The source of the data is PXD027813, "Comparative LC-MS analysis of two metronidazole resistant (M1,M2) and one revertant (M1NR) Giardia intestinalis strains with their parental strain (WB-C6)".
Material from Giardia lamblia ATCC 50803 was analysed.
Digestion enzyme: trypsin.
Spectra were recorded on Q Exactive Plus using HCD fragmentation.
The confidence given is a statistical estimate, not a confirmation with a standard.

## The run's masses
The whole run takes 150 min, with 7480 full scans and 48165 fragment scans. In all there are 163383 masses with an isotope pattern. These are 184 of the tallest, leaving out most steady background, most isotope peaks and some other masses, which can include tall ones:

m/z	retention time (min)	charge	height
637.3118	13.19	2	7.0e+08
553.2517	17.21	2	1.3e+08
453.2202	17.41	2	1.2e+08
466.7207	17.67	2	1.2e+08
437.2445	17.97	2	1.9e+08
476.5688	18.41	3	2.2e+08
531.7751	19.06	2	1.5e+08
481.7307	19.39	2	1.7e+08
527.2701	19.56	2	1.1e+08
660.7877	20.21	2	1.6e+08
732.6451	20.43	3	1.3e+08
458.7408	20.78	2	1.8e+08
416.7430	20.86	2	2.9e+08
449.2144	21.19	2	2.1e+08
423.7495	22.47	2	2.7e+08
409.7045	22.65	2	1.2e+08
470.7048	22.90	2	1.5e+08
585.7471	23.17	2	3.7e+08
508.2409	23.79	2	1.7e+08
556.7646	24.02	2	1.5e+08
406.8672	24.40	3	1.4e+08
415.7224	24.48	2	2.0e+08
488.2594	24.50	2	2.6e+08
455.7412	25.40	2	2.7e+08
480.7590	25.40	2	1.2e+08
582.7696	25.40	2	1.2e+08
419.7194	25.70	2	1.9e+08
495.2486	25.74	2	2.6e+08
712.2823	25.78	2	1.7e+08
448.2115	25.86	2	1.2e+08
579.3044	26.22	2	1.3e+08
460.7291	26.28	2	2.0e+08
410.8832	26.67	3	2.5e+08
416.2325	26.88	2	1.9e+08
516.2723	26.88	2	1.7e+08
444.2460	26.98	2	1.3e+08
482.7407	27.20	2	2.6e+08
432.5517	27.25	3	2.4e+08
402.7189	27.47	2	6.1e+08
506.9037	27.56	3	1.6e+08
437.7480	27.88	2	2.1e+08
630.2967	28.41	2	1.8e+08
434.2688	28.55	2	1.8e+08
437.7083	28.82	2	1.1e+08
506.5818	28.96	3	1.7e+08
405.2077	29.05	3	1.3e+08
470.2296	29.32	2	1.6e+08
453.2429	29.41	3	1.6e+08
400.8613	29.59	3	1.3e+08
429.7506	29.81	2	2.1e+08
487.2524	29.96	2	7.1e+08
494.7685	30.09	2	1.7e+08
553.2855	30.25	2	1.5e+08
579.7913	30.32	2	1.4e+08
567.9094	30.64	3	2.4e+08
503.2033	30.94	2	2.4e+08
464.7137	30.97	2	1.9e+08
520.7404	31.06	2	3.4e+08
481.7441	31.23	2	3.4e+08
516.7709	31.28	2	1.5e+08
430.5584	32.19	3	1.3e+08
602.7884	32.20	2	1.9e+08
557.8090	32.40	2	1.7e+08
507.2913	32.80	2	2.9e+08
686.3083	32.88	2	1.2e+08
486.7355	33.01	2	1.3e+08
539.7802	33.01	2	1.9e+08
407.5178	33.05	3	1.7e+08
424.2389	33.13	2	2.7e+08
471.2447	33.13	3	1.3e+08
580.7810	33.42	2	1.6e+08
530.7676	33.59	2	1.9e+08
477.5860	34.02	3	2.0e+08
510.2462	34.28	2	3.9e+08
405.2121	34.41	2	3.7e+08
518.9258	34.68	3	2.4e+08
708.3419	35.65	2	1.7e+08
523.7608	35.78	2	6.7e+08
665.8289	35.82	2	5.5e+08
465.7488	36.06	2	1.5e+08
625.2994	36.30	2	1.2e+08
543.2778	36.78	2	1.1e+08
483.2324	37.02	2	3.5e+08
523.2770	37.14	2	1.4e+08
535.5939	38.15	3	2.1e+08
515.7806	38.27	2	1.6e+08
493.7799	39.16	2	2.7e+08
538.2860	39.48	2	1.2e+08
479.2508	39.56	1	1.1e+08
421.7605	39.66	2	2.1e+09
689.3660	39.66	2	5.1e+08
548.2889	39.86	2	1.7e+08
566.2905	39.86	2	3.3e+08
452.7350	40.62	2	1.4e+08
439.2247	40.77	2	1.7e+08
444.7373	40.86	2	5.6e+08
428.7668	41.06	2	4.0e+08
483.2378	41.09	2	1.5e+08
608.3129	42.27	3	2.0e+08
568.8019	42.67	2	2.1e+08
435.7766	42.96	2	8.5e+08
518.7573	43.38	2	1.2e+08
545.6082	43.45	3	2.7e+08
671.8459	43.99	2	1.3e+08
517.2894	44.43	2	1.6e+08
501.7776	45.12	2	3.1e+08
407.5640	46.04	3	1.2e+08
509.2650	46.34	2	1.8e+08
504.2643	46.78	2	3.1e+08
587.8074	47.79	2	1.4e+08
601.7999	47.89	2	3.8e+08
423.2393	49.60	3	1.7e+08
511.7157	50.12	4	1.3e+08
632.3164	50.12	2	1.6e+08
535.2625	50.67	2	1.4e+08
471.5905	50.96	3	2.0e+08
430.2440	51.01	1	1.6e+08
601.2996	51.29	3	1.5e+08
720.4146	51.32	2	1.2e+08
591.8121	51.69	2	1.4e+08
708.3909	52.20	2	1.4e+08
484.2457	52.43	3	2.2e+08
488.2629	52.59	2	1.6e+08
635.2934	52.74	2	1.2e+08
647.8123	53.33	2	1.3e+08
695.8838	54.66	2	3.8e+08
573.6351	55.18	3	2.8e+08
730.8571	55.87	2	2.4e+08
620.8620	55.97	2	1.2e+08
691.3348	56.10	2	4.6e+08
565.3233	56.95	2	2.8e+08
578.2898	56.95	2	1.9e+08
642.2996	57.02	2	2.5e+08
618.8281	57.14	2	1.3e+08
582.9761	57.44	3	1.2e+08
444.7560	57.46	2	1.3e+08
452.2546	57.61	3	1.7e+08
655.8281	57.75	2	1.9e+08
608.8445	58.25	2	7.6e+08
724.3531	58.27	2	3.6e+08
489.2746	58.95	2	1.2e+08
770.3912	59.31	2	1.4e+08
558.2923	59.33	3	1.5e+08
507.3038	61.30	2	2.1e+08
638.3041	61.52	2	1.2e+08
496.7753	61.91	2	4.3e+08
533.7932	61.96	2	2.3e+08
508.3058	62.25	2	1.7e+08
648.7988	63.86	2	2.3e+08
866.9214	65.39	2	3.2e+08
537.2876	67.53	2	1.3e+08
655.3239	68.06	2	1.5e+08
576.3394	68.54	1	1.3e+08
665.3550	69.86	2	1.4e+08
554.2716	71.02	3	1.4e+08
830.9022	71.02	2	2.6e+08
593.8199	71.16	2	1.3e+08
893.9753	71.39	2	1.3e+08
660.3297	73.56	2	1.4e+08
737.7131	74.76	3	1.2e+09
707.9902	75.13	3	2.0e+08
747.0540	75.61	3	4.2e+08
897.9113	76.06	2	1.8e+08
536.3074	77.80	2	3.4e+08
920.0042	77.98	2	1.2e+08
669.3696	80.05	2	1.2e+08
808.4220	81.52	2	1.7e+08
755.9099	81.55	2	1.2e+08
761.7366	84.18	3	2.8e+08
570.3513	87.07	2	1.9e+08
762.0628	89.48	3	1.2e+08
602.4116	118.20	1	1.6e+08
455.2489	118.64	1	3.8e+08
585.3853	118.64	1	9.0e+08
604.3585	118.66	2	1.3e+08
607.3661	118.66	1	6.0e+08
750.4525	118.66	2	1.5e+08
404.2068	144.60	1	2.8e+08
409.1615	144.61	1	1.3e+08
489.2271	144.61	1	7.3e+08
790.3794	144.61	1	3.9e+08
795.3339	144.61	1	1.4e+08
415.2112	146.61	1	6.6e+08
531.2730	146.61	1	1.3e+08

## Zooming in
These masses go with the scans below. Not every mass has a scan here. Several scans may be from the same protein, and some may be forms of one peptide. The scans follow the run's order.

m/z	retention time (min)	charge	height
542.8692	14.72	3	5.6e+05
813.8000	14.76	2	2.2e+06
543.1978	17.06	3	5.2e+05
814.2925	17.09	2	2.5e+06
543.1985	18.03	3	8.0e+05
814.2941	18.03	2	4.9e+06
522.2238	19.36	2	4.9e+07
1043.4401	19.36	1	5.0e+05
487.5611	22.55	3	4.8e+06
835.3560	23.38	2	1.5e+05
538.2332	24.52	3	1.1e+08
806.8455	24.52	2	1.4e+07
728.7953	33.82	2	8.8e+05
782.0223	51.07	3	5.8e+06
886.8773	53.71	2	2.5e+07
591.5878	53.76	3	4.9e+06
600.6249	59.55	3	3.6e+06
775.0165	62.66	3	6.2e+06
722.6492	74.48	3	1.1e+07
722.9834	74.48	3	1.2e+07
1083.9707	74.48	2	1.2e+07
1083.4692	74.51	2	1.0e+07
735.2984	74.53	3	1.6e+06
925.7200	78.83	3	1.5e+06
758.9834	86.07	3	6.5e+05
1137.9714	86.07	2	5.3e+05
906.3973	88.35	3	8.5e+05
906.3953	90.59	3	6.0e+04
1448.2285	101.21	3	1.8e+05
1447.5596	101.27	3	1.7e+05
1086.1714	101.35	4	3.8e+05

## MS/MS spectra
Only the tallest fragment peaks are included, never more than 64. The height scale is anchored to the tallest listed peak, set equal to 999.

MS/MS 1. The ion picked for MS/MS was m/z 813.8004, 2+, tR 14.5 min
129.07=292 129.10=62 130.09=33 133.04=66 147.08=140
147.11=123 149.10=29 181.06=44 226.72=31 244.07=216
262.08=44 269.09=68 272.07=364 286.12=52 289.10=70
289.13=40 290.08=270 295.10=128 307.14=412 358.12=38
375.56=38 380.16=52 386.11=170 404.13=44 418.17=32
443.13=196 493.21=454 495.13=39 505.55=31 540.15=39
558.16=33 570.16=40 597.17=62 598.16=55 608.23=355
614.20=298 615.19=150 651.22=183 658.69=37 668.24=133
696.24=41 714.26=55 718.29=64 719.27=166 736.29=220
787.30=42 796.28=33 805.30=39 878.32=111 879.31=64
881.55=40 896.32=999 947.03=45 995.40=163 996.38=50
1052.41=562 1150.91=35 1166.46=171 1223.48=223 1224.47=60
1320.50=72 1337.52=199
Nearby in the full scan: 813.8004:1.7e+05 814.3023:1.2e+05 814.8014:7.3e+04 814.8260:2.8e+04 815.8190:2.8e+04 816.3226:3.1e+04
Peak assignments:
- 129.10: y1-H2O
- 130.09: y1-NH3
- 133.04: imm. C(cam)
- 147.11: y1
- 262.08: a2
- 272.07: b2-H2O
- 286.12: int(NGN)
- 289.10: int(C[Carbamidomethyl]Q)
- 289.13: y2-H2O
- 290.08: b2
- 307.14: y2
- 386.11: b3-H2O
- 404.13: b3
- 418.17: y3-H2O
- 443.13: b4-H2O
- 493.21: y4
- 558.16: b5-NH3
- 608.23: y5
- 614.20: b6-H2O
- 714.26: b7-NH3
- 718.29: y6-H2O
- 719.27: y6-NH3
- 736.29: y6
- 878.32: y7-H2O
- 896.32: y7
- 995.40: y8
- 1052.41: y9
- 1166.46: y10
- 1223.48: y11
- 1320.50: y12-NH3
- 1337.52: y12
Rank 1: EC[Carbamidomethyl]NGNGVC[Carbamidomethyl]QDGEC[Carbamidomethyl]K
Est. probability: 99%
Alternatives: none in contention

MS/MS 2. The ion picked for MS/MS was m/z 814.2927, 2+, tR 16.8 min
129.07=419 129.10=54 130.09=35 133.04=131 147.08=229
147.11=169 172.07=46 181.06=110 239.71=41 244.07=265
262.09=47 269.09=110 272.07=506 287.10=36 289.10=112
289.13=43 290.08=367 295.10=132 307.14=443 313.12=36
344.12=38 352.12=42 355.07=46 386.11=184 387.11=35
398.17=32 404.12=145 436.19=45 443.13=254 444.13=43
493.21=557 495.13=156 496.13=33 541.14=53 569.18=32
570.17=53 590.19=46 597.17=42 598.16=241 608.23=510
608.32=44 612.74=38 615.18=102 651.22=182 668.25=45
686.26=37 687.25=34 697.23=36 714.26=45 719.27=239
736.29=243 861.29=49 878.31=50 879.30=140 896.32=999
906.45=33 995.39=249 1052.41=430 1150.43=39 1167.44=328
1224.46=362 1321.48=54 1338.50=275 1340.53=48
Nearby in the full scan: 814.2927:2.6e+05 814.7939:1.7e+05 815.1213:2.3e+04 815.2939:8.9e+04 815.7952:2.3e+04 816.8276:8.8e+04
Compared with scan 1, this peptide measures about 0.98 Da heavier. Recurring here: scan 1's y1, y2, y4, y5, y6, y7, y8 and y9. Shifted by that mass: scan 1's y10 to 1167.44, y11 to 1224.46, y12 to 1338.50.
Peak assignments:
- 129.10: y1-H2O
- 130.09: y1-NH3
- 133.04: imm. C(cam)
- 147.11: y1
- 172.07: int(NG)
- 262.09: a2
- 272.07: b2-H2O
- 287.10: int(NGN[Deamidated])
- 289.10: int(C[Carbamidomethyl]Q)
- 289.13: y2-H2O
- 290.08: b2
- 307.14: y2
- 344.12: int(NGN[Deamidated]G)
- 386.11: b3-H2O
- 404.12: b3
- 436.19: y3
- 443.13: b4-H2O
- 493.21: y4
- 608.23: y5
- 612.74: y11++
- 615.18: b6-H2O
- 714.26: b7-H2O
- 719.27: y6-NH3
- 736.29: y6
- 878.31: y7-H2O
- 879.30: y7-NH3
- 896.32: y7
- 995.39: y8
- 1052.41: y9
- 1167.44: y10
- 1224.46: y11
- 1321.48: y12-NH3
- 1338.50: y12
Rank 1: EC[Carbamidomethyl]NGN[Deamidated]GVC[Carbamidomethyl]QDGEC[Carbamidomethyl]K
Est. probability: 99%
Alternatives: none in contention

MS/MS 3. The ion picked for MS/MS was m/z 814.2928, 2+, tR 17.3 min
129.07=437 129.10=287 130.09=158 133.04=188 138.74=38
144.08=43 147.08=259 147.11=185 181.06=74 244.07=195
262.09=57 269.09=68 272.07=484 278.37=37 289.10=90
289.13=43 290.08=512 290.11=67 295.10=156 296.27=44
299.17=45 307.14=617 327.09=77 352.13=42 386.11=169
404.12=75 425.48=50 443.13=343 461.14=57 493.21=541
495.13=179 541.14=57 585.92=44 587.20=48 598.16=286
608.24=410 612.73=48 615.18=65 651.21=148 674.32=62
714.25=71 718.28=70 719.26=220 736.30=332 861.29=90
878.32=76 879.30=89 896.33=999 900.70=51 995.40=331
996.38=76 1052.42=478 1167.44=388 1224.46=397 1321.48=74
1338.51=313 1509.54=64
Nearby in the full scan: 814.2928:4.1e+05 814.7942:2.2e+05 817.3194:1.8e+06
The same precursor as scan 2. The peaks in common include that scan's y6, y7, y8, y9, y10, y11, y11++ and y12.
Peak assignments:
- 129.10: y1-H2O
- 130.09: y1-NH3
- 133.04: imm. C(cam)
- 147.11: y1
- 262.09: a2
- 272.07: b2-H2O
- 289.10: int(C[Carbamidomethyl]Q)
- 290.08: b2
- 290.11: y2-NH3
- 307.14: y2
- 386.11: b3-H2O
- 404.12: b3
- 443.13: b4-H2O
- 461.14: b4
- 493.21: y4
- 608.24: y5
- 612.73: y11++
- 615.18: b6-H2O
- 714.25: b7-H2O
- 718.28: y6-H2O
- 719.26: y6-NH3
- 736.30: y6
- 878.32: y7-H2O
- 879.30: y7-NH3
- 896.33: y7
- 995.40: y8
- 1052.42: y9
- 1167.44: y10
- 1224.46: y11
- 1321.48: y12-NH3
- 1338.51: y12
Rank 1: EC[Carbamidomethyl]NGN[Deamidated]GVC[Carbamidomethyl]QDGEC[Carbamidomethyl]K
Est. probability: 99%
Alternatives: none in contention

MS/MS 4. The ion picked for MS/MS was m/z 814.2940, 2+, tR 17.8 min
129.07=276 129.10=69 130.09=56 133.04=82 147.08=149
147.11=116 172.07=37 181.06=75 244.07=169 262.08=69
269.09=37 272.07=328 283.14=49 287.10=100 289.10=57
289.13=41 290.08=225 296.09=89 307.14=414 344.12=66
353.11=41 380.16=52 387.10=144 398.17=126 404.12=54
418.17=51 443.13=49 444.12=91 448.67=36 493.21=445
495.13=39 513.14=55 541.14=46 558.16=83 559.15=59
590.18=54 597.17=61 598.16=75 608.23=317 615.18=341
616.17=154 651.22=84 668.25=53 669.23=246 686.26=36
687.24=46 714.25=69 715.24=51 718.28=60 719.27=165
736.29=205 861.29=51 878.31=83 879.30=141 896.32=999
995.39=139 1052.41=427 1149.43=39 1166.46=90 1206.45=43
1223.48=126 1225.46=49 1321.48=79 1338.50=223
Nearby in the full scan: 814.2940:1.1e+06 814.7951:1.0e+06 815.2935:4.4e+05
The same precursor as scan 3. A modification may sit on another residue here, which would move the fragments between the two sites. The peaks in common include that scan's y2, y4, y5, y6, y7, y8, y9 and y12.
Peak assignments:
- 129.10: y1-H2O
- 130.09: y1-NH3
- 133.04: imm. C(cam)
- 147.11: y1
- 172.07: int(GN)
- 262.08: a2
- 272.07: b2-H2O
- 287.10: int(N[Deamidated]GN)
- 289.10: int(C[Carbamidomethyl]Q)
- 289.13: y2-H2O
- 290.08: b2
- 307.14: y2
- 344.12: int(N[Deamidated]GNG)
- 387.10: b3-H2O
- 404.12: int(C[Carbamidomethyl]QD)
- 418.17: y3-H2O
- 444.12: b4-H2O
- 448.67: y7++
- 493.21: y4
- 558.16: b5-H2O
- 559.15: b5-NH3
- 608.23: y5
- 615.18: b6-H2O
- 714.25: b7-H2O
- 715.24: b7-NH3
- 718.28: y6-H2O
- 719.27: y6-NH3
- 736.29: y6
- 878.31: y7-H2O
- 879.30: y7-NH3
- 896.32: y7
- 995.39: y8
- 1052.41: y9
- 1149.43: y10-NH3
- 1166.46: y10
- 1206.45: y11-NH3
- 1223.48: y11
- 1321.48: y12-NH3
- 1338.50: y12
Rank 1: EC[Carbamidomethyl]N[Deamidated]GNGVC[Carbamidomethyl]QDGEC[Carbamidomethyl]K
Est. probability: 98%
Alternatives: none in contention

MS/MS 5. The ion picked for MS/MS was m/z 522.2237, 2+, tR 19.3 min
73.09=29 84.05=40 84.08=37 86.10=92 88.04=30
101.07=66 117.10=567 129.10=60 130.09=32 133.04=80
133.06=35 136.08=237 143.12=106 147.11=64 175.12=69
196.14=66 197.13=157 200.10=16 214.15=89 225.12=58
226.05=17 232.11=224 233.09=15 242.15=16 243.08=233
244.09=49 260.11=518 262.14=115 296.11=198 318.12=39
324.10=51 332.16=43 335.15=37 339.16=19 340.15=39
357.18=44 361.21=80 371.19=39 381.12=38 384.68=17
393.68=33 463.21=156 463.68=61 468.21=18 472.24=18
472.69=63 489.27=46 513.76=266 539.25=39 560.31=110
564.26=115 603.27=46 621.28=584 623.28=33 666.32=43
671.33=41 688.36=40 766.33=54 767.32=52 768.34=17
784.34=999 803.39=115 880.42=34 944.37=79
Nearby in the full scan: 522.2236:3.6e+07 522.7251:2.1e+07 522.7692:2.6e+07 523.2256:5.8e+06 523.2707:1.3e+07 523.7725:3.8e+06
Peak assignments:
- 133.04: imm. C(cam)
- 136.08: imm. Y
- 175.12: y1
- 260.11: b2
- 296.11: int(C[Carbamidomethyl]Y-CO)
- 318.12: y2-NH3
- 324.10: int(C[Carbamidomethyl]Y)
- 335.15: y2
- 381.12: int(C[Carbamidomethyl]YG)
- 463.21: y4
- 463.68: y8-H2O++
- 472.69: y8++
- 564.26: y5
- 603.27: y6-H2O
- 621.28: y6
- 766.33: y7-H2O
- 767.32: y7-NH3
- 784.34: y7
- 944.37: y8
Rank 1: VC[Carbamidomethyl]YGTGAC[Carbamidomethyl]R
Est. probability: 99%
Alternatives: none in contention
Probably co-isolated: QLDQAQVDK [z=2] - y1 147.11, b2 242.15, y2 262.14, b3 357.18, y3 361.21, y4 489.27, y5 560.31, y6 688.36, y7 803.39

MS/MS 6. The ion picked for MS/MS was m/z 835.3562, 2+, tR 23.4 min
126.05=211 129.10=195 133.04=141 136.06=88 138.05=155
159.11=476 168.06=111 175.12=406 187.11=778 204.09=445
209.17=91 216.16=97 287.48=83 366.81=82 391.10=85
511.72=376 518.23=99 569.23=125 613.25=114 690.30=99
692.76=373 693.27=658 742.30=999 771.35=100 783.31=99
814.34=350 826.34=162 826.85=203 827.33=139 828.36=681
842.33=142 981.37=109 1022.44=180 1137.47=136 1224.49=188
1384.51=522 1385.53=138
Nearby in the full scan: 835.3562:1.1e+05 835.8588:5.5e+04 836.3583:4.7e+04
Peak assignments:
- 133.04: imm. C(cam)
- 159.11: a2
- 175.12: y1
- 187.11: b2
- 511.72: y8++
- 569.23: y9++
- 692.76: y11++
- 742.30: y12++
- 771.35: y6
- 783.31: y13-NH3++
- 826.34: precursor-H2O++
- 826.85: precursor-NH3++
- 828.36: y7
- 842.33: b7
- 1022.44: y8
- 1137.47: y9
- 1224.49: y10
- 1384.51: y11
Rank 1: SVVC[Carbamidomethyl]SDH[Carbamidomethyl]GTC[Carbamidomethyl]TAYR
Est. probability: 75%
Alternatives: none in contention

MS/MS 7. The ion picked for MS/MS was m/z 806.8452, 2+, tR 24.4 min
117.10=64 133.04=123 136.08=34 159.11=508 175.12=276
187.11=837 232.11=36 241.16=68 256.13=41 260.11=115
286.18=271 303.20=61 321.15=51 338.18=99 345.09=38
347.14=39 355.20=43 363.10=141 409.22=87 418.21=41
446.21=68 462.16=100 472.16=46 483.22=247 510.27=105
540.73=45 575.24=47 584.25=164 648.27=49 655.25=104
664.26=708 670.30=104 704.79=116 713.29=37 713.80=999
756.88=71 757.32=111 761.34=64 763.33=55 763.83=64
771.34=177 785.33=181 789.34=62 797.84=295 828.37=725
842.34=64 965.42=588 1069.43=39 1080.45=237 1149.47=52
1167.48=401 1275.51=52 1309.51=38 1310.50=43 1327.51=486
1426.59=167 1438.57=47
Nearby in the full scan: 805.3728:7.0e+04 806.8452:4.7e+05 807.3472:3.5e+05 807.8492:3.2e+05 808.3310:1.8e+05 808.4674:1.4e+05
Peak assignments:
- 133.04: imm. C(cam)
- 136.08: imm. Y
- 159.11: a2
- 175.12: y1
- 187.11: b2
- 232.11: int(VC[Carbamidomethyl]-CO)
- 260.11: int(VC[Carbamidomethyl])
- 286.18: b3
- 321.15: y2-NH3
- 338.18: y2
- 345.09: int(C[Carbamidomethyl]SD-H2O)
- 347.14: int(VC[Carbamidomethyl]S)
- 363.10: int(C[Carbamidomethyl]SD)
- 409.22: y3
- 418.21: a4
- 446.21: b4
- 462.16: int(VC[Carbamidomethyl]SD)
- 483.22: y8++
- 510.27: y4
- 540.73: y9++
- 575.24: y10-H2O++
- 584.25: y10++
- 648.27: b6
- 655.25: y11-H2O++
- 664.26: y11++
- 670.30: y5
- 704.79: y12-H2O++
- 713.80: y12++
- 763.33: y13++
- 763.83: y13++ 13C
- 771.34: y6
- 785.33: b7
- 797.84: precursor-H2O++
- 828.37: y7
- 842.34: b8
- 965.42: y8
- 1080.45: y9
- 1149.47: y10-H2O
- 1167.48: y10
- 1275.51: b12
- 1309.51: y11-H2O
- 1310.50: y11-NH3
- 1327.51: y11
- 1426.59: y12
- 1438.57: b13
Rank 1: SVVC[Carbamidomethyl]SDHGTC[Carbamidomethyl]TAYR
Est. probability: 99%
Alternatives: none in contention

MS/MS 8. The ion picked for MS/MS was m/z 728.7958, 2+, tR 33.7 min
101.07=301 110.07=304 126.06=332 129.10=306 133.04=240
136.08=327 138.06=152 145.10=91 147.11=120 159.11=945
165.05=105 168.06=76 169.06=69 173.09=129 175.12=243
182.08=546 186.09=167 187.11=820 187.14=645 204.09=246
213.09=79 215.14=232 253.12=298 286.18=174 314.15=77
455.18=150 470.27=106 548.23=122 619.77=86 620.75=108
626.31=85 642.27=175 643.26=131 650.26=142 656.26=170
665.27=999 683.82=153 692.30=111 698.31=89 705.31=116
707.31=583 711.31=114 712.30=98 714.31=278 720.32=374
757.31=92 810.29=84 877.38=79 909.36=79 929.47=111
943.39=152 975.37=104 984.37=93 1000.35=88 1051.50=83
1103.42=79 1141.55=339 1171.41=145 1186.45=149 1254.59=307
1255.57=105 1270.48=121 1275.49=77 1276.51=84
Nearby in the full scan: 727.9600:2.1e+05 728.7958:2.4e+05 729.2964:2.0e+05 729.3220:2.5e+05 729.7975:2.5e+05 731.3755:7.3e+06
Compared with scan 7, the neutral mass is about 156.10 Da lighter. Recurring here: scan 7's b2 and b3. Shifted by that mass: scan 7's y2 to 182.08 (y1 here), y3 to 253.12 (y2 here), y11 to 1171.41 (y10 here), y12 to 1270.48 (y11 here).
Peak assignments:
- 110.07: imm. H
- 133.04: imm. C(cam)
- 136.08: imm. Y
- 159.11: a2
- 182.08: y1
- 187.11: b2
- 253.12: y2
- 286.18: b3
- 943.39: b9
- 1103.42: b10
- 1171.41: y10
- 1186.45: b11-H2O
- 1270.48: y11
Rank 1: SVVC[Carbamidomethyl]SDHGTC[Carbamidomethyl]TAY
Est. probability: 99%
Alternatives: none in contention

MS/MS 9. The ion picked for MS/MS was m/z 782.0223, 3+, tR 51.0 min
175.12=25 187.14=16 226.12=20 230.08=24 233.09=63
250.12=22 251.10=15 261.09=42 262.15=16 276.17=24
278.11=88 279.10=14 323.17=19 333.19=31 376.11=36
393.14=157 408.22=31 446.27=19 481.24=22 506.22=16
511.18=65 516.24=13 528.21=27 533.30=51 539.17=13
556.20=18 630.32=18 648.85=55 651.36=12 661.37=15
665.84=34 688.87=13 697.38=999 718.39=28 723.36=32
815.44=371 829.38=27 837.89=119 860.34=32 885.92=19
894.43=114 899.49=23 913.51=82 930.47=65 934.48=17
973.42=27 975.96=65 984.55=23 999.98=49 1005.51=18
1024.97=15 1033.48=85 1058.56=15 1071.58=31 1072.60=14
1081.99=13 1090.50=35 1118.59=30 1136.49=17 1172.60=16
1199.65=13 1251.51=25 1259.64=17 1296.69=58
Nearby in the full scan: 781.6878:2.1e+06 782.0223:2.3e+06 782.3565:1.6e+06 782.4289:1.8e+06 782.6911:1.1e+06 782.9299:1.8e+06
Peak assignments: no ion series assigned
Rank 1: none found

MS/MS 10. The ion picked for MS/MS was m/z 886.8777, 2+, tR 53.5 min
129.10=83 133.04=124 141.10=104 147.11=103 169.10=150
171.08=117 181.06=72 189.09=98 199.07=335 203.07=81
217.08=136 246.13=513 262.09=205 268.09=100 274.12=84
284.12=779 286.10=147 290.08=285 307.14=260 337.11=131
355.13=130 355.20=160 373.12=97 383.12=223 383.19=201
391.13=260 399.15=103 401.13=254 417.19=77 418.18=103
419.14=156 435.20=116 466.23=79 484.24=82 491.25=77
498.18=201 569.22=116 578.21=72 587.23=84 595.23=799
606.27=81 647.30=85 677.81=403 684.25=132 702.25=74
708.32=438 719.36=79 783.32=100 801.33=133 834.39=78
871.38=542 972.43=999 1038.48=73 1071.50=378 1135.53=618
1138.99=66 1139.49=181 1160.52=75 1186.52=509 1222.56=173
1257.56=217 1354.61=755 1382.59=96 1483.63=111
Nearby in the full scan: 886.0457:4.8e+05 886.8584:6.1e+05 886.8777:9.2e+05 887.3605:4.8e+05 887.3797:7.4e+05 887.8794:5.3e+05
Peak assignments:
- 129.10: y1-H2O
- 133.04: imm. C(cam)
- 141.10: int(PA-CO)
- 147.11: y1
- 169.10: int(PA)
- 189.09: a2
- 199.07: b2-H2O
- 203.07: int(SD)
- 217.08: b2
- 246.13: int(IC[Carbamidomethyl]-CO)
- 274.12: int(IC[Carbamidomethyl])
- 284.12: int(DPA)
- 286.10: b3-H2O
- 307.14: y2
- 383.19: int(PADV)
- 399.15: int(DPAD)
- 401.13: b4-H2O
- 417.19: y3-H2O
- 418.18: y3-NH3
- 419.14: b4
- 435.20: y3
- 484.24: int(PADVT)
- 498.18: b5-H2O
- 569.22: b6-H2O
- 578.21: y4-NH3
- 587.23: b6
- 595.23: y4
- 647.30: int(PADVTY)
- 677.81: y11++
- 684.25: b7-H2O
- 702.25: b7
- 708.32: y5
- 783.32: b8-H2O
- 801.33: b8
- 871.38: y6
- 972.43: y7
- 1071.50: y8
- 1160.52: b11-H2O
- 1186.52: y9
- 1257.56: y10
- 1354.61: y11
Rank 1: ESSDPADVTYIC[Carbamidomethyl]QC[Carbamidomethyl]K
Est. probability: 99%
Alternatives: none in contention
Probably co-isolated: C[Carbamidomethyl]ETC[Carbamidomethyl]SPGFDLDENTK [z=2] - b2 290.08, b3 391.13, y4 491.25, y5 606.27, y6 719.36, y7 834.39, y9 1038.48, y10 1135.53, y11 1222.56, y12 1382.59, y13 1483.63

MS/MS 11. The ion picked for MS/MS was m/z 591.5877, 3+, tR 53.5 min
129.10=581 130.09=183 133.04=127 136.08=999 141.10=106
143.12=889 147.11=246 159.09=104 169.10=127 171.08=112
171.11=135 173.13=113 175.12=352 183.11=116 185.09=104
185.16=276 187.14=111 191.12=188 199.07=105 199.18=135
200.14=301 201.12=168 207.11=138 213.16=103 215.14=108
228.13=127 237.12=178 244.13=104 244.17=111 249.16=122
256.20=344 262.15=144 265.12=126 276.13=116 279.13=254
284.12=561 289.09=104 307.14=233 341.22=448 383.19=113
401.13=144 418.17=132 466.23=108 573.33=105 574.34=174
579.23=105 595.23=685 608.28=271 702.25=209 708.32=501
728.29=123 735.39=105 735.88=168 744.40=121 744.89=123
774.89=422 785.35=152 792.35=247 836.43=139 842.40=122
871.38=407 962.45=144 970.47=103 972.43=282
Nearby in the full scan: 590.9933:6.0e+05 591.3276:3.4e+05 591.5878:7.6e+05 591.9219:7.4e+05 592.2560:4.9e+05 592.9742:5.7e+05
Same neutral mass as scan 10, in a different charge state and at about the same time. The peaks in common include scan 10's b7, y1, y2, y4, y5, y6 and y7.
Peak assignments:
- 129.10: y1-H2O
- 130.09: y1-NH3
- 133.04: imm. C(cam)
- 136.08: imm. Y
- 147.11: y1
- 199.07: b2-H2O
- 284.12: int(DPA)
- 307.14: y2
- 383.19: int(PADV)
- 401.13: b4-H2O
- 418.17: y3-NH3
- 595.23: y4
- 702.25: b7
- 708.32: y5
- 871.38: y6
- 972.43: y7
Rank 1: ESSDPADVTYIC[Carbamidomethyl]QC[Carbamidomethyl]K
Est. probability: 99%
Alternatives: none in contention

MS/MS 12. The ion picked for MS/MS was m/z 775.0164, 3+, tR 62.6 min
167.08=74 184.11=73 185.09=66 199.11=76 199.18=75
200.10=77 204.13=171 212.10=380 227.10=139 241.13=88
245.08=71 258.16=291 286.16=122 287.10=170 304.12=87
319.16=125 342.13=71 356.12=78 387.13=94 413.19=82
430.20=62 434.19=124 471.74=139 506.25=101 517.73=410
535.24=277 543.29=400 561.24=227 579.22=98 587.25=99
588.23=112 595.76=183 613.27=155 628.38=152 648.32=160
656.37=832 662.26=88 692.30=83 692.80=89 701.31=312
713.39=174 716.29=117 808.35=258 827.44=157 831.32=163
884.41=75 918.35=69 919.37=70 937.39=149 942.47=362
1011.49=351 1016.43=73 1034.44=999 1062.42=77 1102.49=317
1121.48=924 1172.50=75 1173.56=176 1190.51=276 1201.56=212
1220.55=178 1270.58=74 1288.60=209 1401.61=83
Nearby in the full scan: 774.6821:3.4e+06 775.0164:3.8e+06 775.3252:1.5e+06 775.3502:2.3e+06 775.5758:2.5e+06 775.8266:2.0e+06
Peak assignments:
- 167.08: int(SP-H2O)
- 185.09: int(SP)
- 199.11: int(PE-CO)
- 204.13: y2
- 227.10: int(PE)
- 287.10: int(GND)
- 319.16: y3
- 387.13: int(PEC[Carbamidomethyl])
- 430.20: b4
- 434.19: y4
- 471.74: b9++
- 517.73: y9++
- 535.24: y5
- 543.29: b5
- 561.24: y10++
- 628.38: a6
- 648.32: y6
- 656.37: b6
- 713.39: b7
- 716.29: int(PEC[Carbamidomethyl]LTD)
- 808.35: y7
- 827.44: b8
- 937.39: y8
- 942.47: b9
- 1016.43: y9-H2O
- 1034.44: y9
- 1102.49: b10
- 1121.48: y10
- 1201.56: b11
- 1220.55: y11
- 1270.58: b12-H2O
- 1288.60: b12
Rank 1: RDGTLIGNDC[Carbamidomethyl]VSPEC[Carbamidomethyl]LTDDGK selected as M+1
Est. probability: 99%
Alternatives: none in contention

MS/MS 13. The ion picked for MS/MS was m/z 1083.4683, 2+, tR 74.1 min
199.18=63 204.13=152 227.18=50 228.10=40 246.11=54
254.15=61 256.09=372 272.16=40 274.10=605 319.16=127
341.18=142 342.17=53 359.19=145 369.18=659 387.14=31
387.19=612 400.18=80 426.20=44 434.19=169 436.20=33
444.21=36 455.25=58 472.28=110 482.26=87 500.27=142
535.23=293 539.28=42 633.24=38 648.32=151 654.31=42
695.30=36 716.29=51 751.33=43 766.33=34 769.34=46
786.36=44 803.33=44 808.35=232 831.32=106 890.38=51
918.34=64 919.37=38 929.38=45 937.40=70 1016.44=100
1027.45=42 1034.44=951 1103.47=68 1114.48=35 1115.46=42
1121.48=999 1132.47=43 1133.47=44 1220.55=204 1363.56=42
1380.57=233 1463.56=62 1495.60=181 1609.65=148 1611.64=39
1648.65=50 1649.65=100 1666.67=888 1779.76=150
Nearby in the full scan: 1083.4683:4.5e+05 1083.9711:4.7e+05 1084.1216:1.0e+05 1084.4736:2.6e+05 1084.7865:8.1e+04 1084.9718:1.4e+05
Peak assignments:
- 199.18: int(LI-CO)
- 204.13: y2
- 227.18: int(LI)
- 246.11: a3
- 254.15: int(GTL-H2O)
- 256.09: b3-H2O
- 272.16: int(GTL)
- 274.10: b3
- 319.16: y3
- 359.19: a4
- 369.18: b4-H2O
- 387.19: b4
- 400.18: int(IGND)
- 434.19: y4
- 472.28: a5
- 482.26: b5-H2O
- 500.27: b5
- 535.23: y5
- 539.28: b6-H2O
- 648.32: y6
- 654.31: b7-NH3
- 716.29: int(PEC[Carbamidomethyl]LTD)
- 786.36: b8
- 808.35: y7
- 890.38: y16++
- 937.40: y8
- 1016.44: y9-H2O
- 1027.45: b10-H2O
- 1034.44: y9
- 1103.47: y10-H2O
- 1114.48: b11-H2O
- 1115.46: b11-NH3
- 1121.48: y10
- 1220.55: y11
- 1363.56: y12-NH3
- 1380.57: y12
- 1495.60: y13
- 1609.65: y14
- 1648.65: y15-H2O
- 1649.65: y15-NH3
- 1666.67: y15
- 1779.76: y16
Rank 1: DGTLIGNDC[Carbamidomethyl]VSPEC[Carbamidomethyl]LTDDGK
Est. probability: 99%
Alternatives: none in contention

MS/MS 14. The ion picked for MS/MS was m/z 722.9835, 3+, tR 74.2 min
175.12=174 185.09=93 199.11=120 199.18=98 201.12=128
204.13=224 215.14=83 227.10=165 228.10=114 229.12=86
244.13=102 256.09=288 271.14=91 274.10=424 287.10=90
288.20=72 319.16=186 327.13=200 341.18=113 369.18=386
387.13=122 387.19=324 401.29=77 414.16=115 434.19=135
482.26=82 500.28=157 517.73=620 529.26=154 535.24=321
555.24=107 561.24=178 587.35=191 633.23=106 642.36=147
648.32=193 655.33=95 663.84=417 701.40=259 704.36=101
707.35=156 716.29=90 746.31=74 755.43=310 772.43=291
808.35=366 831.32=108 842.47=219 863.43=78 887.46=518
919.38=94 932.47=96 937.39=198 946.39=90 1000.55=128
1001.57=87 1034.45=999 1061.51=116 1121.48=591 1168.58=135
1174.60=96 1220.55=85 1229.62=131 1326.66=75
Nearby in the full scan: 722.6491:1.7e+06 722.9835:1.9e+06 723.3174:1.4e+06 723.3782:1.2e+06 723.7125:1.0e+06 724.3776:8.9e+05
Peak assignments:
- 185.09: int(SP)
- 199.11: int(PE-CO)
- 204.13: y2
- 215.14: int(TL)
- 227.10: int(PE)
- 256.09: b3-H2O
- 274.10: b3
- 287.10: int(GND)
- 319.16: y3
- 369.18: b4-H2O
- 387.13: int(PEC[Carbamidomethyl])
- 387.19: b4
- 434.19: y4
- 482.26: b5-H2O
- 517.73: y9++
- 535.24: y5
- 561.24: y10++
- 648.32: y6
- 716.29: int(PEC[Carbamidomethyl]LTD)
- 808.35: y7
- 919.38: y8-H2O
- 937.39: y8
- 946.39: b9
- 1034.45: y9
- 1121.48: y10
- 1220.55: y11
Rank 1: DGTLIGNDC[Carbamidomethyl]VSPEC[Carbamidomethyl]LTDDGK selected as M+1
Est. probability: 99%
Alternatives: none in contention

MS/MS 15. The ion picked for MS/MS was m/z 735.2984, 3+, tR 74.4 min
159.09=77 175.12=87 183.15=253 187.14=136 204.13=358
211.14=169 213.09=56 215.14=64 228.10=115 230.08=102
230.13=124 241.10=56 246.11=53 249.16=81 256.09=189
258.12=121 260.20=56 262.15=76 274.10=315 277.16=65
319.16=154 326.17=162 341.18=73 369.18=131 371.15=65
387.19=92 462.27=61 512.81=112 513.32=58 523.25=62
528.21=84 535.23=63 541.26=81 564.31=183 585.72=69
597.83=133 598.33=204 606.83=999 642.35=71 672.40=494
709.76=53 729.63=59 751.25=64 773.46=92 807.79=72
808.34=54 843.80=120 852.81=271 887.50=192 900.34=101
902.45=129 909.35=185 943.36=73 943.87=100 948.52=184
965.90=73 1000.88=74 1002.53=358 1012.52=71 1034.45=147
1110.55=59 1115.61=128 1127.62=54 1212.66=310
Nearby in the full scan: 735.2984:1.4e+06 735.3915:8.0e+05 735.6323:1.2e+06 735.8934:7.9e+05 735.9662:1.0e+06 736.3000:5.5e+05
Peak assignments:
- 204.13: y2
- 246.11: a3
- 256.09: b3-H2O
- 274.10: b3
- 319.16: y3
- 369.18: b4-H2O
- 387.19: b4
- 535.23: y5
- 729.63: precursor-NH3+++
- 843.80: y15-H2O++
- 852.81: y15++
- 900.34: y16-H2O++
- 909.35: y16++
- 965.90: y17++
- 1034.45: y9
Rank 1: DGTLIGNDC[Carbamidomethyl]VSPEC[Carbamidomethyl]LTDDGK with a calcium ion in place of two protons (+37.947 Da) (unlocalised)
Est. probability: 40%
Alternatives: none in contention

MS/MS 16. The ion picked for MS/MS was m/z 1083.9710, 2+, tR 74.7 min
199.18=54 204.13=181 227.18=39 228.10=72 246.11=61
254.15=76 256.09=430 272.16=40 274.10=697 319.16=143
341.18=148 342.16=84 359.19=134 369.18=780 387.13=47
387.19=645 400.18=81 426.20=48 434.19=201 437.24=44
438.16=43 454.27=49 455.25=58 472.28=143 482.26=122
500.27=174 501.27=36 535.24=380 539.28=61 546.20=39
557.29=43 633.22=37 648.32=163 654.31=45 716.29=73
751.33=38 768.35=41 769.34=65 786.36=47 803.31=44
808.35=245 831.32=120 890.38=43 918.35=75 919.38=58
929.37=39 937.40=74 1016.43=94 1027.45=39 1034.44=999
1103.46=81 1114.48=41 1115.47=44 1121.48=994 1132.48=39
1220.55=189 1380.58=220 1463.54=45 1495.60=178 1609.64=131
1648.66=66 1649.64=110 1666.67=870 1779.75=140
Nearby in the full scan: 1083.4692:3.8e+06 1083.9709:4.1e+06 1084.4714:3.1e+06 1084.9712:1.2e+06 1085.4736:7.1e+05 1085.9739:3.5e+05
Peak assignments:
- 199.18: int(LI-CO)
- 204.13: y2
- 227.18: int(LI)
- 246.11: a3
- 254.15: int(GTL-H2O)
- 256.09: b3-H2O
- 272.16: int(GTL)
- 274.10: b3
- 319.16: y3
- 359.19: a4
- 369.18: b4-H2O
- 387.13: int(PEC[Carbamidomethyl])
- 387.19: b4
- 400.18: int(IGND)
- 434.19: y4
- 472.28: a5
- 482.26: b5-H2O
- 500.27: b5
- 535.24: y5
- 539.28: b6-H2O
- 557.29: b6
- 648.32: y6
- 654.31: b7-NH3
- 716.29: int(PEC[Carbamidomethyl]LTD)
- 768.35: b8-H2O
- 769.34: b8-NH3
- 786.36: b8
- 808.35: y7
- 890.38: y16++
- 919.38: y8-H2O
- 929.37: b9-NH3
- 937.40: y8
- 1016.43: y9-H2O
- 1027.45: b10-H2O
- 1034.44: y9
- 1103.46: y10-H2O
- 1114.48: b11-H2O
- 1115.47: b11-NH3
- 1121.48: y10
- 1220.55: y11
- 1380.58: y12
- 1495.60: y13
- 1609.64: y14
- 1648.66: y15-H2O
- 1649.64: y15-NH3
- 1666.67: y15
- 1779.75: y16
Rank 1: DGTLIGNDC[Carbamidomethyl]VSPEC[Carbamidomethyl]LTDDGK selected as M+1
Est. probability: 99%
Alternatives: none in contention

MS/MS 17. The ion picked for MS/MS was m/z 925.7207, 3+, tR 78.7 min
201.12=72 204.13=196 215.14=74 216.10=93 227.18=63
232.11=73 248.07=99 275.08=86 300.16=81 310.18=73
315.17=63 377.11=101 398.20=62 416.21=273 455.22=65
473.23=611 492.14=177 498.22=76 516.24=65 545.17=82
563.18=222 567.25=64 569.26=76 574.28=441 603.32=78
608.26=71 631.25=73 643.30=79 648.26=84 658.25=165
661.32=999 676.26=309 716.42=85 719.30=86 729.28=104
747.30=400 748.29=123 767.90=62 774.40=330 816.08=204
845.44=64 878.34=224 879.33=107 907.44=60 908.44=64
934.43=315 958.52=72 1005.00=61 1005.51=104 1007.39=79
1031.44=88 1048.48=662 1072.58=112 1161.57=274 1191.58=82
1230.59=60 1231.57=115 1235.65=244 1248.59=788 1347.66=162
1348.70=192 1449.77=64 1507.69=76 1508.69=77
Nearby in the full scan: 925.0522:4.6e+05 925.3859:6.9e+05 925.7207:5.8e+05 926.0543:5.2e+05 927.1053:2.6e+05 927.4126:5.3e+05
Peak assignments:
- 201.12: int(SL)
- 204.13: y2
- 248.07: b2
- 275.08: int(NC[Carbamidomethyl])
- 300.16: int(DAL)
- 315.17: int(SLN)
- 377.11: b3
- 398.20: y4-H2O
- 416.21: y4
- 455.22: y5-H2O
- 473.23: y5
- 492.14: b4
- 545.17: b5-H2O
- 563.18: b5
- 574.28: y6
- 643.30: y7-H2O
- 658.25: b6-H2O
- 661.32: y7
- 676.26: b6
- 719.30: a7
- 729.28: b7-H2O
- 747.30: b7
- 774.40: y8
- 878.34: b8
- 934.43: y9
- 1007.39: b9
- 1031.44: y10-NH3
- 1048.48: y10
- 1161.57: y11
- 1230.59: y12-H2O
- 1231.57: y12-NH3
- 1248.59: y12
- 1347.66: y13
- 1507.69: y14
- 1508.69: y14 13C
Rank 1: C[Carbamidomethyl]SEDALAMEDGSC[Carbamidomethyl]VSLNC[Carbamidomethyl]ISTGPDGK selected as M+2
Est. probability: 99%
Alternatives: none in contention

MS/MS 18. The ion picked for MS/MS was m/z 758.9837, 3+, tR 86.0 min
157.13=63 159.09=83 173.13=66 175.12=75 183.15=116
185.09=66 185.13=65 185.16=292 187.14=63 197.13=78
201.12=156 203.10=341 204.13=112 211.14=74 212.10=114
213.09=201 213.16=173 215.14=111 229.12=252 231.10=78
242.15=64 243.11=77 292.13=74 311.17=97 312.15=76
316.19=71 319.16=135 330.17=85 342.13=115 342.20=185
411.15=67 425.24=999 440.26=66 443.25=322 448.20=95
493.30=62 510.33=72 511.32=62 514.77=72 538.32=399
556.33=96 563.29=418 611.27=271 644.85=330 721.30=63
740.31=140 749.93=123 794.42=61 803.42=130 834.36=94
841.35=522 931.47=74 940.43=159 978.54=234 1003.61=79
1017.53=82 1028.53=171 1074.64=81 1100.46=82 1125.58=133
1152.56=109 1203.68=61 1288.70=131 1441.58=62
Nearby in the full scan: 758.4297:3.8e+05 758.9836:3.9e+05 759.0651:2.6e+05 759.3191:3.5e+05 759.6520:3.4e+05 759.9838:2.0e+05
Peak assignments:
- 159.09: imm. W
- 185.16: a2
- 204.13: y2
- 213.16: b2
- 312.15: int(VTE-H2O)
- 319.16: y3
- 330.17: int(VTE)
- 342.13: int(PDE)
- 448.20: y4
- 611.27: y5
- 721.30: y12++
- 740.31: y6
- 834.36: b7
- 841.35: y7
- 940.43: y8
- 1100.46: y9
- 1441.58: y12
Rank 1: VLSWGC[Carbamidomethyl]MPDEC[Carbamidomethyl]VTEYEDGK
Est. probability: 99%
Alternatives: none in contention

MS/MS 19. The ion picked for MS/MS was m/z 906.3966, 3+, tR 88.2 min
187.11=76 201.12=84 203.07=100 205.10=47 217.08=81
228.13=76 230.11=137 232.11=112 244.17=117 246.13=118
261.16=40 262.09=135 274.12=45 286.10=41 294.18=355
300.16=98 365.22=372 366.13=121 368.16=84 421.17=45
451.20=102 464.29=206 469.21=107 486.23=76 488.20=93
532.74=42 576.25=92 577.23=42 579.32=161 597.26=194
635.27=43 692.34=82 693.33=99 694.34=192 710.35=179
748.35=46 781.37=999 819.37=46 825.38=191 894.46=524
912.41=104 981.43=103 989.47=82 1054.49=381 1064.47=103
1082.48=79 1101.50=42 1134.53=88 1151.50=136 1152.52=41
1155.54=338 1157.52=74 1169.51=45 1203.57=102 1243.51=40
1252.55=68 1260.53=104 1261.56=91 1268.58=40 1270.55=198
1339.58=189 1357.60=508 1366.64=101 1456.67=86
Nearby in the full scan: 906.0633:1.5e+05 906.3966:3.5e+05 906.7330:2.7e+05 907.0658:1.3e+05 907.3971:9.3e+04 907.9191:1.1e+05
Peak assignments:
- 187.11: int(VS)
- 201.12: int(IS)
- 203.07: int(DS)
- 205.10: b2
- 217.08: int(DT)
- 230.11: int(TQ)
- 246.13: int(C[Carbamidomethyl]I-CO)
- 262.09: int(TC[Carbamidomethyl])
- 274.12: int(C[Carbamidomethyl]I)
- 294.18: y2
- 365.22: y3
- 368.16: b3
- 451.20: b4-H2O
- 464.29: y4
- 469.21: b4
- 579.32: y5
- 597.26: b5
- 692.34: b6-H2O
- 693.33: b6-NH3
- 694.34: y6
- 710.35: b6
- 781.37: y7
- 825.38: b7
- 894.46: y8
- 912.41: b8
- 981.43: b9-H2O
- 1054.49: y9
- 1082.48: b10-H2O
- 1155.54: y10
- 1243.51: b11-NH3
- 1252.55: y11-H2O
- 1260.53: b11
- 1270.55: y11
- 1339.58: y12-H2O
- 1357.60: y12
- 1456.67: y13
Rank 1: FGYTQLDSSTC[Carbamidomethyl]VSDTC[Carbamidomethyl]ISDDVAFK selected as M+1
Est. probability: 99%
Alternatives: none in contention

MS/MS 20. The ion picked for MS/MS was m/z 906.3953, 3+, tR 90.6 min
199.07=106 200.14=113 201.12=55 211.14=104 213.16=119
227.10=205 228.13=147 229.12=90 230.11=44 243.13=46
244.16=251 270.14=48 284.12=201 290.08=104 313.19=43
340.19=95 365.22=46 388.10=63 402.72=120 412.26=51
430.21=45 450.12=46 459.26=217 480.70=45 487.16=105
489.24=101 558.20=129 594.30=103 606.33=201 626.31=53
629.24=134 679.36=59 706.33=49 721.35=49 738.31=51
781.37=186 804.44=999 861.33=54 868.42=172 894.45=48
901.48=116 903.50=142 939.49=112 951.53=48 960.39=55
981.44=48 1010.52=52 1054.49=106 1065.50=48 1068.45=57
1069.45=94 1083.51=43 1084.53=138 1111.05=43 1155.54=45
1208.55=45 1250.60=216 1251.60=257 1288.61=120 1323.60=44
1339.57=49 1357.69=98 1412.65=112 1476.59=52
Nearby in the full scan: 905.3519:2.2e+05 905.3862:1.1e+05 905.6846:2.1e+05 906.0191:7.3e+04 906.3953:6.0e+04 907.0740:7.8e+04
Peak assignments:
- 365.22: y3
- 781.37: y7
- 894.45: y8
- 981.44: b9-H2O
- 1054.49: y9
- 1155.54: y10
- 1339.57: y12-H2O
Rank 1: FGYTQLDSSTC[Carbamidomethyl]VSDTC[Carbamidomethyl]ISDDVAFK selected as M+1
Est. probability: 60%
Alternatives: none in contention

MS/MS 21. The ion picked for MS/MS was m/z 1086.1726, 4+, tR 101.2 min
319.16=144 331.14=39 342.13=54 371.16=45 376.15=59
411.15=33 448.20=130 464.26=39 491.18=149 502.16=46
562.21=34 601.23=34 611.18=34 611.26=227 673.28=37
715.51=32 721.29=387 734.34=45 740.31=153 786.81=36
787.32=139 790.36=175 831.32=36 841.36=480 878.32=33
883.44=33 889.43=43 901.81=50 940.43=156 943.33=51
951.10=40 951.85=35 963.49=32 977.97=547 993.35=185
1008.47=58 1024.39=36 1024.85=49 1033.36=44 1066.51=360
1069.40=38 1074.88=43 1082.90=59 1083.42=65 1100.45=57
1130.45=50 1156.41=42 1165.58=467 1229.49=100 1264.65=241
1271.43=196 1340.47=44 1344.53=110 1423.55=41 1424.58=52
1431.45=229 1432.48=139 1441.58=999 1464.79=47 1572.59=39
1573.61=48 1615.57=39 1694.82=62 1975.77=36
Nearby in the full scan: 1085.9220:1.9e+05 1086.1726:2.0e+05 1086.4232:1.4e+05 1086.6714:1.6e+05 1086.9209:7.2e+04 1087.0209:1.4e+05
Peak assignments:
- 319.16: y3
- 331.14: b6++
- 342.13: int(PDE)
- 371.16: int(PSGE)
- 448.20: y4
- 502.16: int(PDEC[Carbamidomethyl])
- 601.23: int(PDEC[Carbamidomethyl]V)
- 611.26: y5
- 721.29: y12++
- 740.31: y6
- 786.81: y13++
- 787.32: y13++ 13C
- 841.36: y7
- 878.32: b8
- 940.43: y8
- 951.85: b17++
- 993.35: b9
- 1033.36: b18++
- 1082.90: b19++
- 1083.42: y9-NH3
- 1100.45: y9
- 1130.45: b20-H2O++
- 1156.41: b10
- 1229.49: y10
- 1271.43: b11
- 1344.53: y11
- 1423.55: y12-H2O
- 1431.45: b12
- 1441.58: y12
- 1572.59: y13
- 1615.57: b14
- 1975.77: y16
Rank 1: GFHGDFC[Carbamidomethyl]GDYDC[Carbamidomethyl]PSGETYVLSWGC[Carbamidomethyl]MPDEC[Carbamidomethyl]VTEYEDGK selected as M+2
Est. probability: 99%
Alternatives: none in contention

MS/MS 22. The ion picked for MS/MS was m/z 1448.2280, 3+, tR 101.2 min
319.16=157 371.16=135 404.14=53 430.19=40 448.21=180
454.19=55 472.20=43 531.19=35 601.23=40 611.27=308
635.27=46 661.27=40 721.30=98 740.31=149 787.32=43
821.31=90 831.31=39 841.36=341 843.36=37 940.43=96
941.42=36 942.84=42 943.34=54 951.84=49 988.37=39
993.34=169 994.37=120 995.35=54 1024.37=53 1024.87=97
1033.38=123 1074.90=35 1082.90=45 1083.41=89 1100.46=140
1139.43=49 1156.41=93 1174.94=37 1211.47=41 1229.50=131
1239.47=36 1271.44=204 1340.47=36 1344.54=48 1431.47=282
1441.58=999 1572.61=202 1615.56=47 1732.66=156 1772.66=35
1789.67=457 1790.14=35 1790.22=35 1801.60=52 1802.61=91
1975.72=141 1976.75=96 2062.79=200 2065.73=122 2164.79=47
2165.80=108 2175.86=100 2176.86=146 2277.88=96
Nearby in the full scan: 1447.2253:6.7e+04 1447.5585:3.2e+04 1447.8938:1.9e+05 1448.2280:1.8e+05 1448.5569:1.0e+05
Peak assignments:
- 319.16: y3
- 371.16: int(PSGE)
- 404.14: int(WGC[Carbamidomethyl])
- 430.19: y4-H2O
- 448.21: y4
- 472.20: int(PSGET)
- 601.23: int(PDEC[Carbamidomethyl]V)
- 611.27: y5
- 635.27: int(PSGETY)
- 661.27: b6
- 721.30: y12++
- 740.31: y6
- 821.31: b7
- 841.36: y7
- 940.43: y8
- 942.84: b17-H2O++
- 943.34: b17-H2O++ 13C
- 951.84: b17++
- 988.37: y16++
- 993.34: b9
- 1024.37: b18-H2O++
- 1024.87: b18-H2O++ 13C
- 1033.38: b18++
- 1082.90: b19++
- 1083.41: b19++ 13C
- 1100.46: y9
- 1139.43: b20++
- 1156.41: b10
- 1211.47: y10-H2O
- 1229.50: y10
- 1271.44: b11
- 1344.54: y11
- 1431.47: b12
- 1441.58: y12
- 1572.61: y13
- 1615.56: b14
- 1732.66: y14
- 1772.66: y15-NH3
- 1789.67: y15
- 1801.60: b16
- 1802.61: b16 13C
- 1975.72: y16
- 2062.79: y17
- 2065.73: b18
- 2164.79: b19
- 2165.80: b19 13C
- 2175.86: y18
- 2176.86: y18 13C
- 2277.88: b20
Rank 1: GFHGDFC[Carbamidomethyl]GDYDC[Carbamidomethyl]PSGETYVLSWGC[Carbamidomethyl]MPDEC[Carbamidomethyl]VTEYEDGK selected as M+3
Est. probability: 99%
Alternatives: none in contention

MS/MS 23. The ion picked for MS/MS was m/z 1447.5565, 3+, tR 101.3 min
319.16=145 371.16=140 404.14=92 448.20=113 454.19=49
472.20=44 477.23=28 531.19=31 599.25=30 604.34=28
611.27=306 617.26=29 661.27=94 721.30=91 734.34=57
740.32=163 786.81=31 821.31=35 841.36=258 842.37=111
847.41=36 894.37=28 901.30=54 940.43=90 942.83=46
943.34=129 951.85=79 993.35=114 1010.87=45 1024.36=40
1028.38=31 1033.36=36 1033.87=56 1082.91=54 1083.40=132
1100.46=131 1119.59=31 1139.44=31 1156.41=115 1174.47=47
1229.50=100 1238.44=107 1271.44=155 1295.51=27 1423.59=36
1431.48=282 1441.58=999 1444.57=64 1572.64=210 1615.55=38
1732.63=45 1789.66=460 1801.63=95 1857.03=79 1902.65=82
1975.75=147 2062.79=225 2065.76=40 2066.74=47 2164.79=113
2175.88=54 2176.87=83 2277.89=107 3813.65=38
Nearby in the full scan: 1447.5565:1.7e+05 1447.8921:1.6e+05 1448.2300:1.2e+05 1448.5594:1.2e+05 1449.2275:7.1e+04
Peak assignments:
- 319.16: y3
- 371.16: int(PSGE)
- 404.14: int(WGC[Carbamidomethyl])
- 448.20: y4
- 472.20: int(PSGET)
- 611.27: y5
- 661.27: b6
- 721.30: y12++
- 740.32: y6
- 786.81: y13++
- 821.31: b7
- 841.36: y7
- 901.30: b16++
- 940.43: y8
- 942.83: b17-H2O++
- 943.34: b17-H2O++ 13C
- 951.85: b17++
- 993.35: b9
- 1024.36: b18-H2O++
- 1033.36: b18++
- 1033.87: b18++ 13C
- 1082.91: b19++
- 1100.46: y9
- 1139.44: b20++
- 1156.41: b10
- 1229.50: y10
- 1271.44: b11
- 1295.51: b23-H2O++
- 1423.59: y12-H2O
- 1431.48: b12
- 1441.58: y12
- 1572.64: y13
- 1615.55: b14
- 1732.63: y14
- 1789.66: y15
- 1801.63: b16
- 1902.65: b17
- 1975.75: y16
- 2062.79: y17
- 2065.76: b18
- 2164.79: b19
- 2175.88: y18
- 2176.87: y18 13C
- 2277.89: b20
Rank 1: GFHGDFC[Carbamidomethyl]GDYDC[Carbamidomethyl]PSGETYVLSWGC[Carbamidomethyl]MPDEC[Carbamidomethyl]VTEYEDGK selected as M+1
Est. probability: 99%
Alternatives: none in contention

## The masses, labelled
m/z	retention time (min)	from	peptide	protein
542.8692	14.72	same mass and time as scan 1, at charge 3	EC[Carbamidomethyl]NGNGVC[Carbamidomethyl]QDGEC[Carbamidomethyl]K	Tenascin-like protein (A8BZA2)
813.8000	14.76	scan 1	EC[Carbamidomethyl]NGNGVC[Carbamidomethyl]QDGEC[Carbamidomethyl]K	Tenascin-like protein (A8BZA2)
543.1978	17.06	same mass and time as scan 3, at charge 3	EC[Carbamidomethyl]NGN[Deamidated]GVC[Carbamidomethyl]QDGEC[Carbamidomethyl]K	Tenascin-like protein (A8BZA2)
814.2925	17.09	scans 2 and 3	EC[Carbamidomethyl]NGN[Deamidated]GVC[Carbamidomethyl]QDGEC[Carbamidomethyl]K	Tenascin-like protein (A8BZA2)
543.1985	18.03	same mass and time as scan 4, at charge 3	EC[Carbamidomethyl]N[Deamidated]GNGVC[Carbamidomethyl]QDGEC[Carbamidomethyl]K	Tenascin-like protein (A8BZA2)
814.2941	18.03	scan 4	EC[Carbamidomethyl]N[Deamidated]GNGVC[Carbamidomethyl]QDGEC[Carbamidomethyl]K	Tenascin-like protein (A8BZA2)
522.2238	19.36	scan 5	VC[Carbamidomethyl]YGTGAC[Carbamidomethyl]R	Tenascin-like protein (A8BZA2)
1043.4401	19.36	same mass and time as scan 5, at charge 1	VC[Carbamidomethyl]YGTGAC[Carbamidomethyl]R	Tenascin-like protein (A8BZA2)
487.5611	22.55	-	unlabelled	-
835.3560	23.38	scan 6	SVVC[Carbamidomethyl]SDH[Carbamidomethyl]GTC[Carbamidomethyl]TAYR (uncertain)	Tenascin-like protein (A8BZA2), if the peptide is right
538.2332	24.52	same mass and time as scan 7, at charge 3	SVVC[Carbamidomethyl]SDHGTC[Carbamidomethyl]TAYR	Tenascin-like protein (A8BZA2)
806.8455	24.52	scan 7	SVVC[Carbamidomethyl]SDHGTC[Carbamidomethyl]TAYR	Tenascin-like protein (A8BZA2)
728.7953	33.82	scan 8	SVVC[Carbamidomethyl]SDHGTC[Carbamidomethyl]TAY	Tenascin-like protein (A8BZA2)
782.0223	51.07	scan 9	unlabelled	-
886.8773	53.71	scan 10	ESSDPADVTYIC[Carbamidomethyl]QC[Carbamidomethyl]K	Tenascin-like protein (A8BZA2)
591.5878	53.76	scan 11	ESSDPADVTYIC[Carbamidomethyl]QC[Carbamidomethyl]K	Tenascin-like protein (A8BZA2)
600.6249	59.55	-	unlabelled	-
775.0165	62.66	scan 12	RDGTLIGNDC[Carbamidomethyl]VSPEC[Carbamidomethyl]LTDDGK selected as M+1	Tenascin-like protein (A8BZA2)
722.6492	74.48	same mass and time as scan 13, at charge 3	DGTLIGNDC[Carbamidomethyl]VSPEC[Carbamidomethyl]LTDDGK	Tenascin-like protein (A8BZA2)
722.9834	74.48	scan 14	DGTLIGNDC[Carbamidomethyl]VSPEC[Carbamidomethyl]LTDDGK selected as M+1	Tenascin-like protein (A8BZA2)
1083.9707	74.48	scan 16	DGTLIGNDC[Carbamidomethyl]VSPEC[Carbamidomethyl]LTDDGK selected as M+1	Tenascin-like protein (A8BZA2)
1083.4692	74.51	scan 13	DGTLIGNDC[Carbamidomethyl]VSPEC[Carbamidomethyl]LTDDGK	Tenascin-like protein (A8BZA2)
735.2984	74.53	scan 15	DGTLIGNDC[Carbamidomethyl]VSPEC[Carbamidomethyl]LTDDGK + a calcium ion in place of two protons (+37.947 Da) (site open) (only a guess)	Tenascin-like protein (A8BZA2), if the peptide is right
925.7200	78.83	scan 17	C[Carbamidomethyl]SEDALAMEDGSC[Carbamidomethyl]VSLNC[Carbamidomethyl]ISTGPDGK selected as M+2	Tenascin-like protein (A8BZA2)
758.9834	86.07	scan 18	VLSWGC[Carbamidomethyl]MPDEC[Carbamidomethyl]VTEYEDGK	Tenascin-like protein (A8BZA2)
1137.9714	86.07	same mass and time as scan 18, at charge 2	VLSWGC[Carbamidomethyl]MPDEC[Carbamidomethyl]VTEYEDGK	Tenascin-like protein (A8BZA2)
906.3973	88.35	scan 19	FGYTQLDSSTC[Carbamidomethyl]VSDTC[Carbamidomethyl]ISDDVAFK selected as M+1	Tenascin-like protein (A8BZA2)
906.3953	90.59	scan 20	FGYTQLDSSTC[Carbamidomethyl]VSDTC[Carbamidomethyl]ISDDVAFK selected as M+1 (uncertain)	Tenascin-like protein (A8BZA2), if the peptide is right
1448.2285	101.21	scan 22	GFHGDFC[Carbamidomethyl]GDYDC[Carbamidomethyl]PSGETYVLSWGC[Carbamidomethyl]MPDEC[Carbamidomethyl]VTEYEDGK selected as M+3	Tenascin-like protein (A8BZA2)
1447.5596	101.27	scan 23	GFHGDFC[Carbamidomethyl]GDYDC[Carbamidomethyl]PSGETYVLSWGC[Carbamidomethyl]MPDEC[Carbamidomethyl]VTEYEDGK selected as M+1	Tenascin-like protein (A8BZA2)
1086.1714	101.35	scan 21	GFHGDFC[Carbamidomethyl]GDYDC[Carbamidomethyl]PSGETYVLSWGC[Carbamidomethyl]MPDEC[Carbamidomethyl]VTEYEDGK selected as M+2	Tenascin-like protein (A8BZA2)

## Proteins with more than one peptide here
- Scans 1, 2, 3, 4, 5, 7, 8, 10, 11, 12, 13, 14, 16, 17, 18, 19, 21, 22 and 23: 11 peptides of Tenascin-like protein (GL50803_0095162, A8BZA2). These scans cover residues 383-475, 479-515 and 538-567 of its 572 residues. Scans 6, 15 and 20 may belong here too.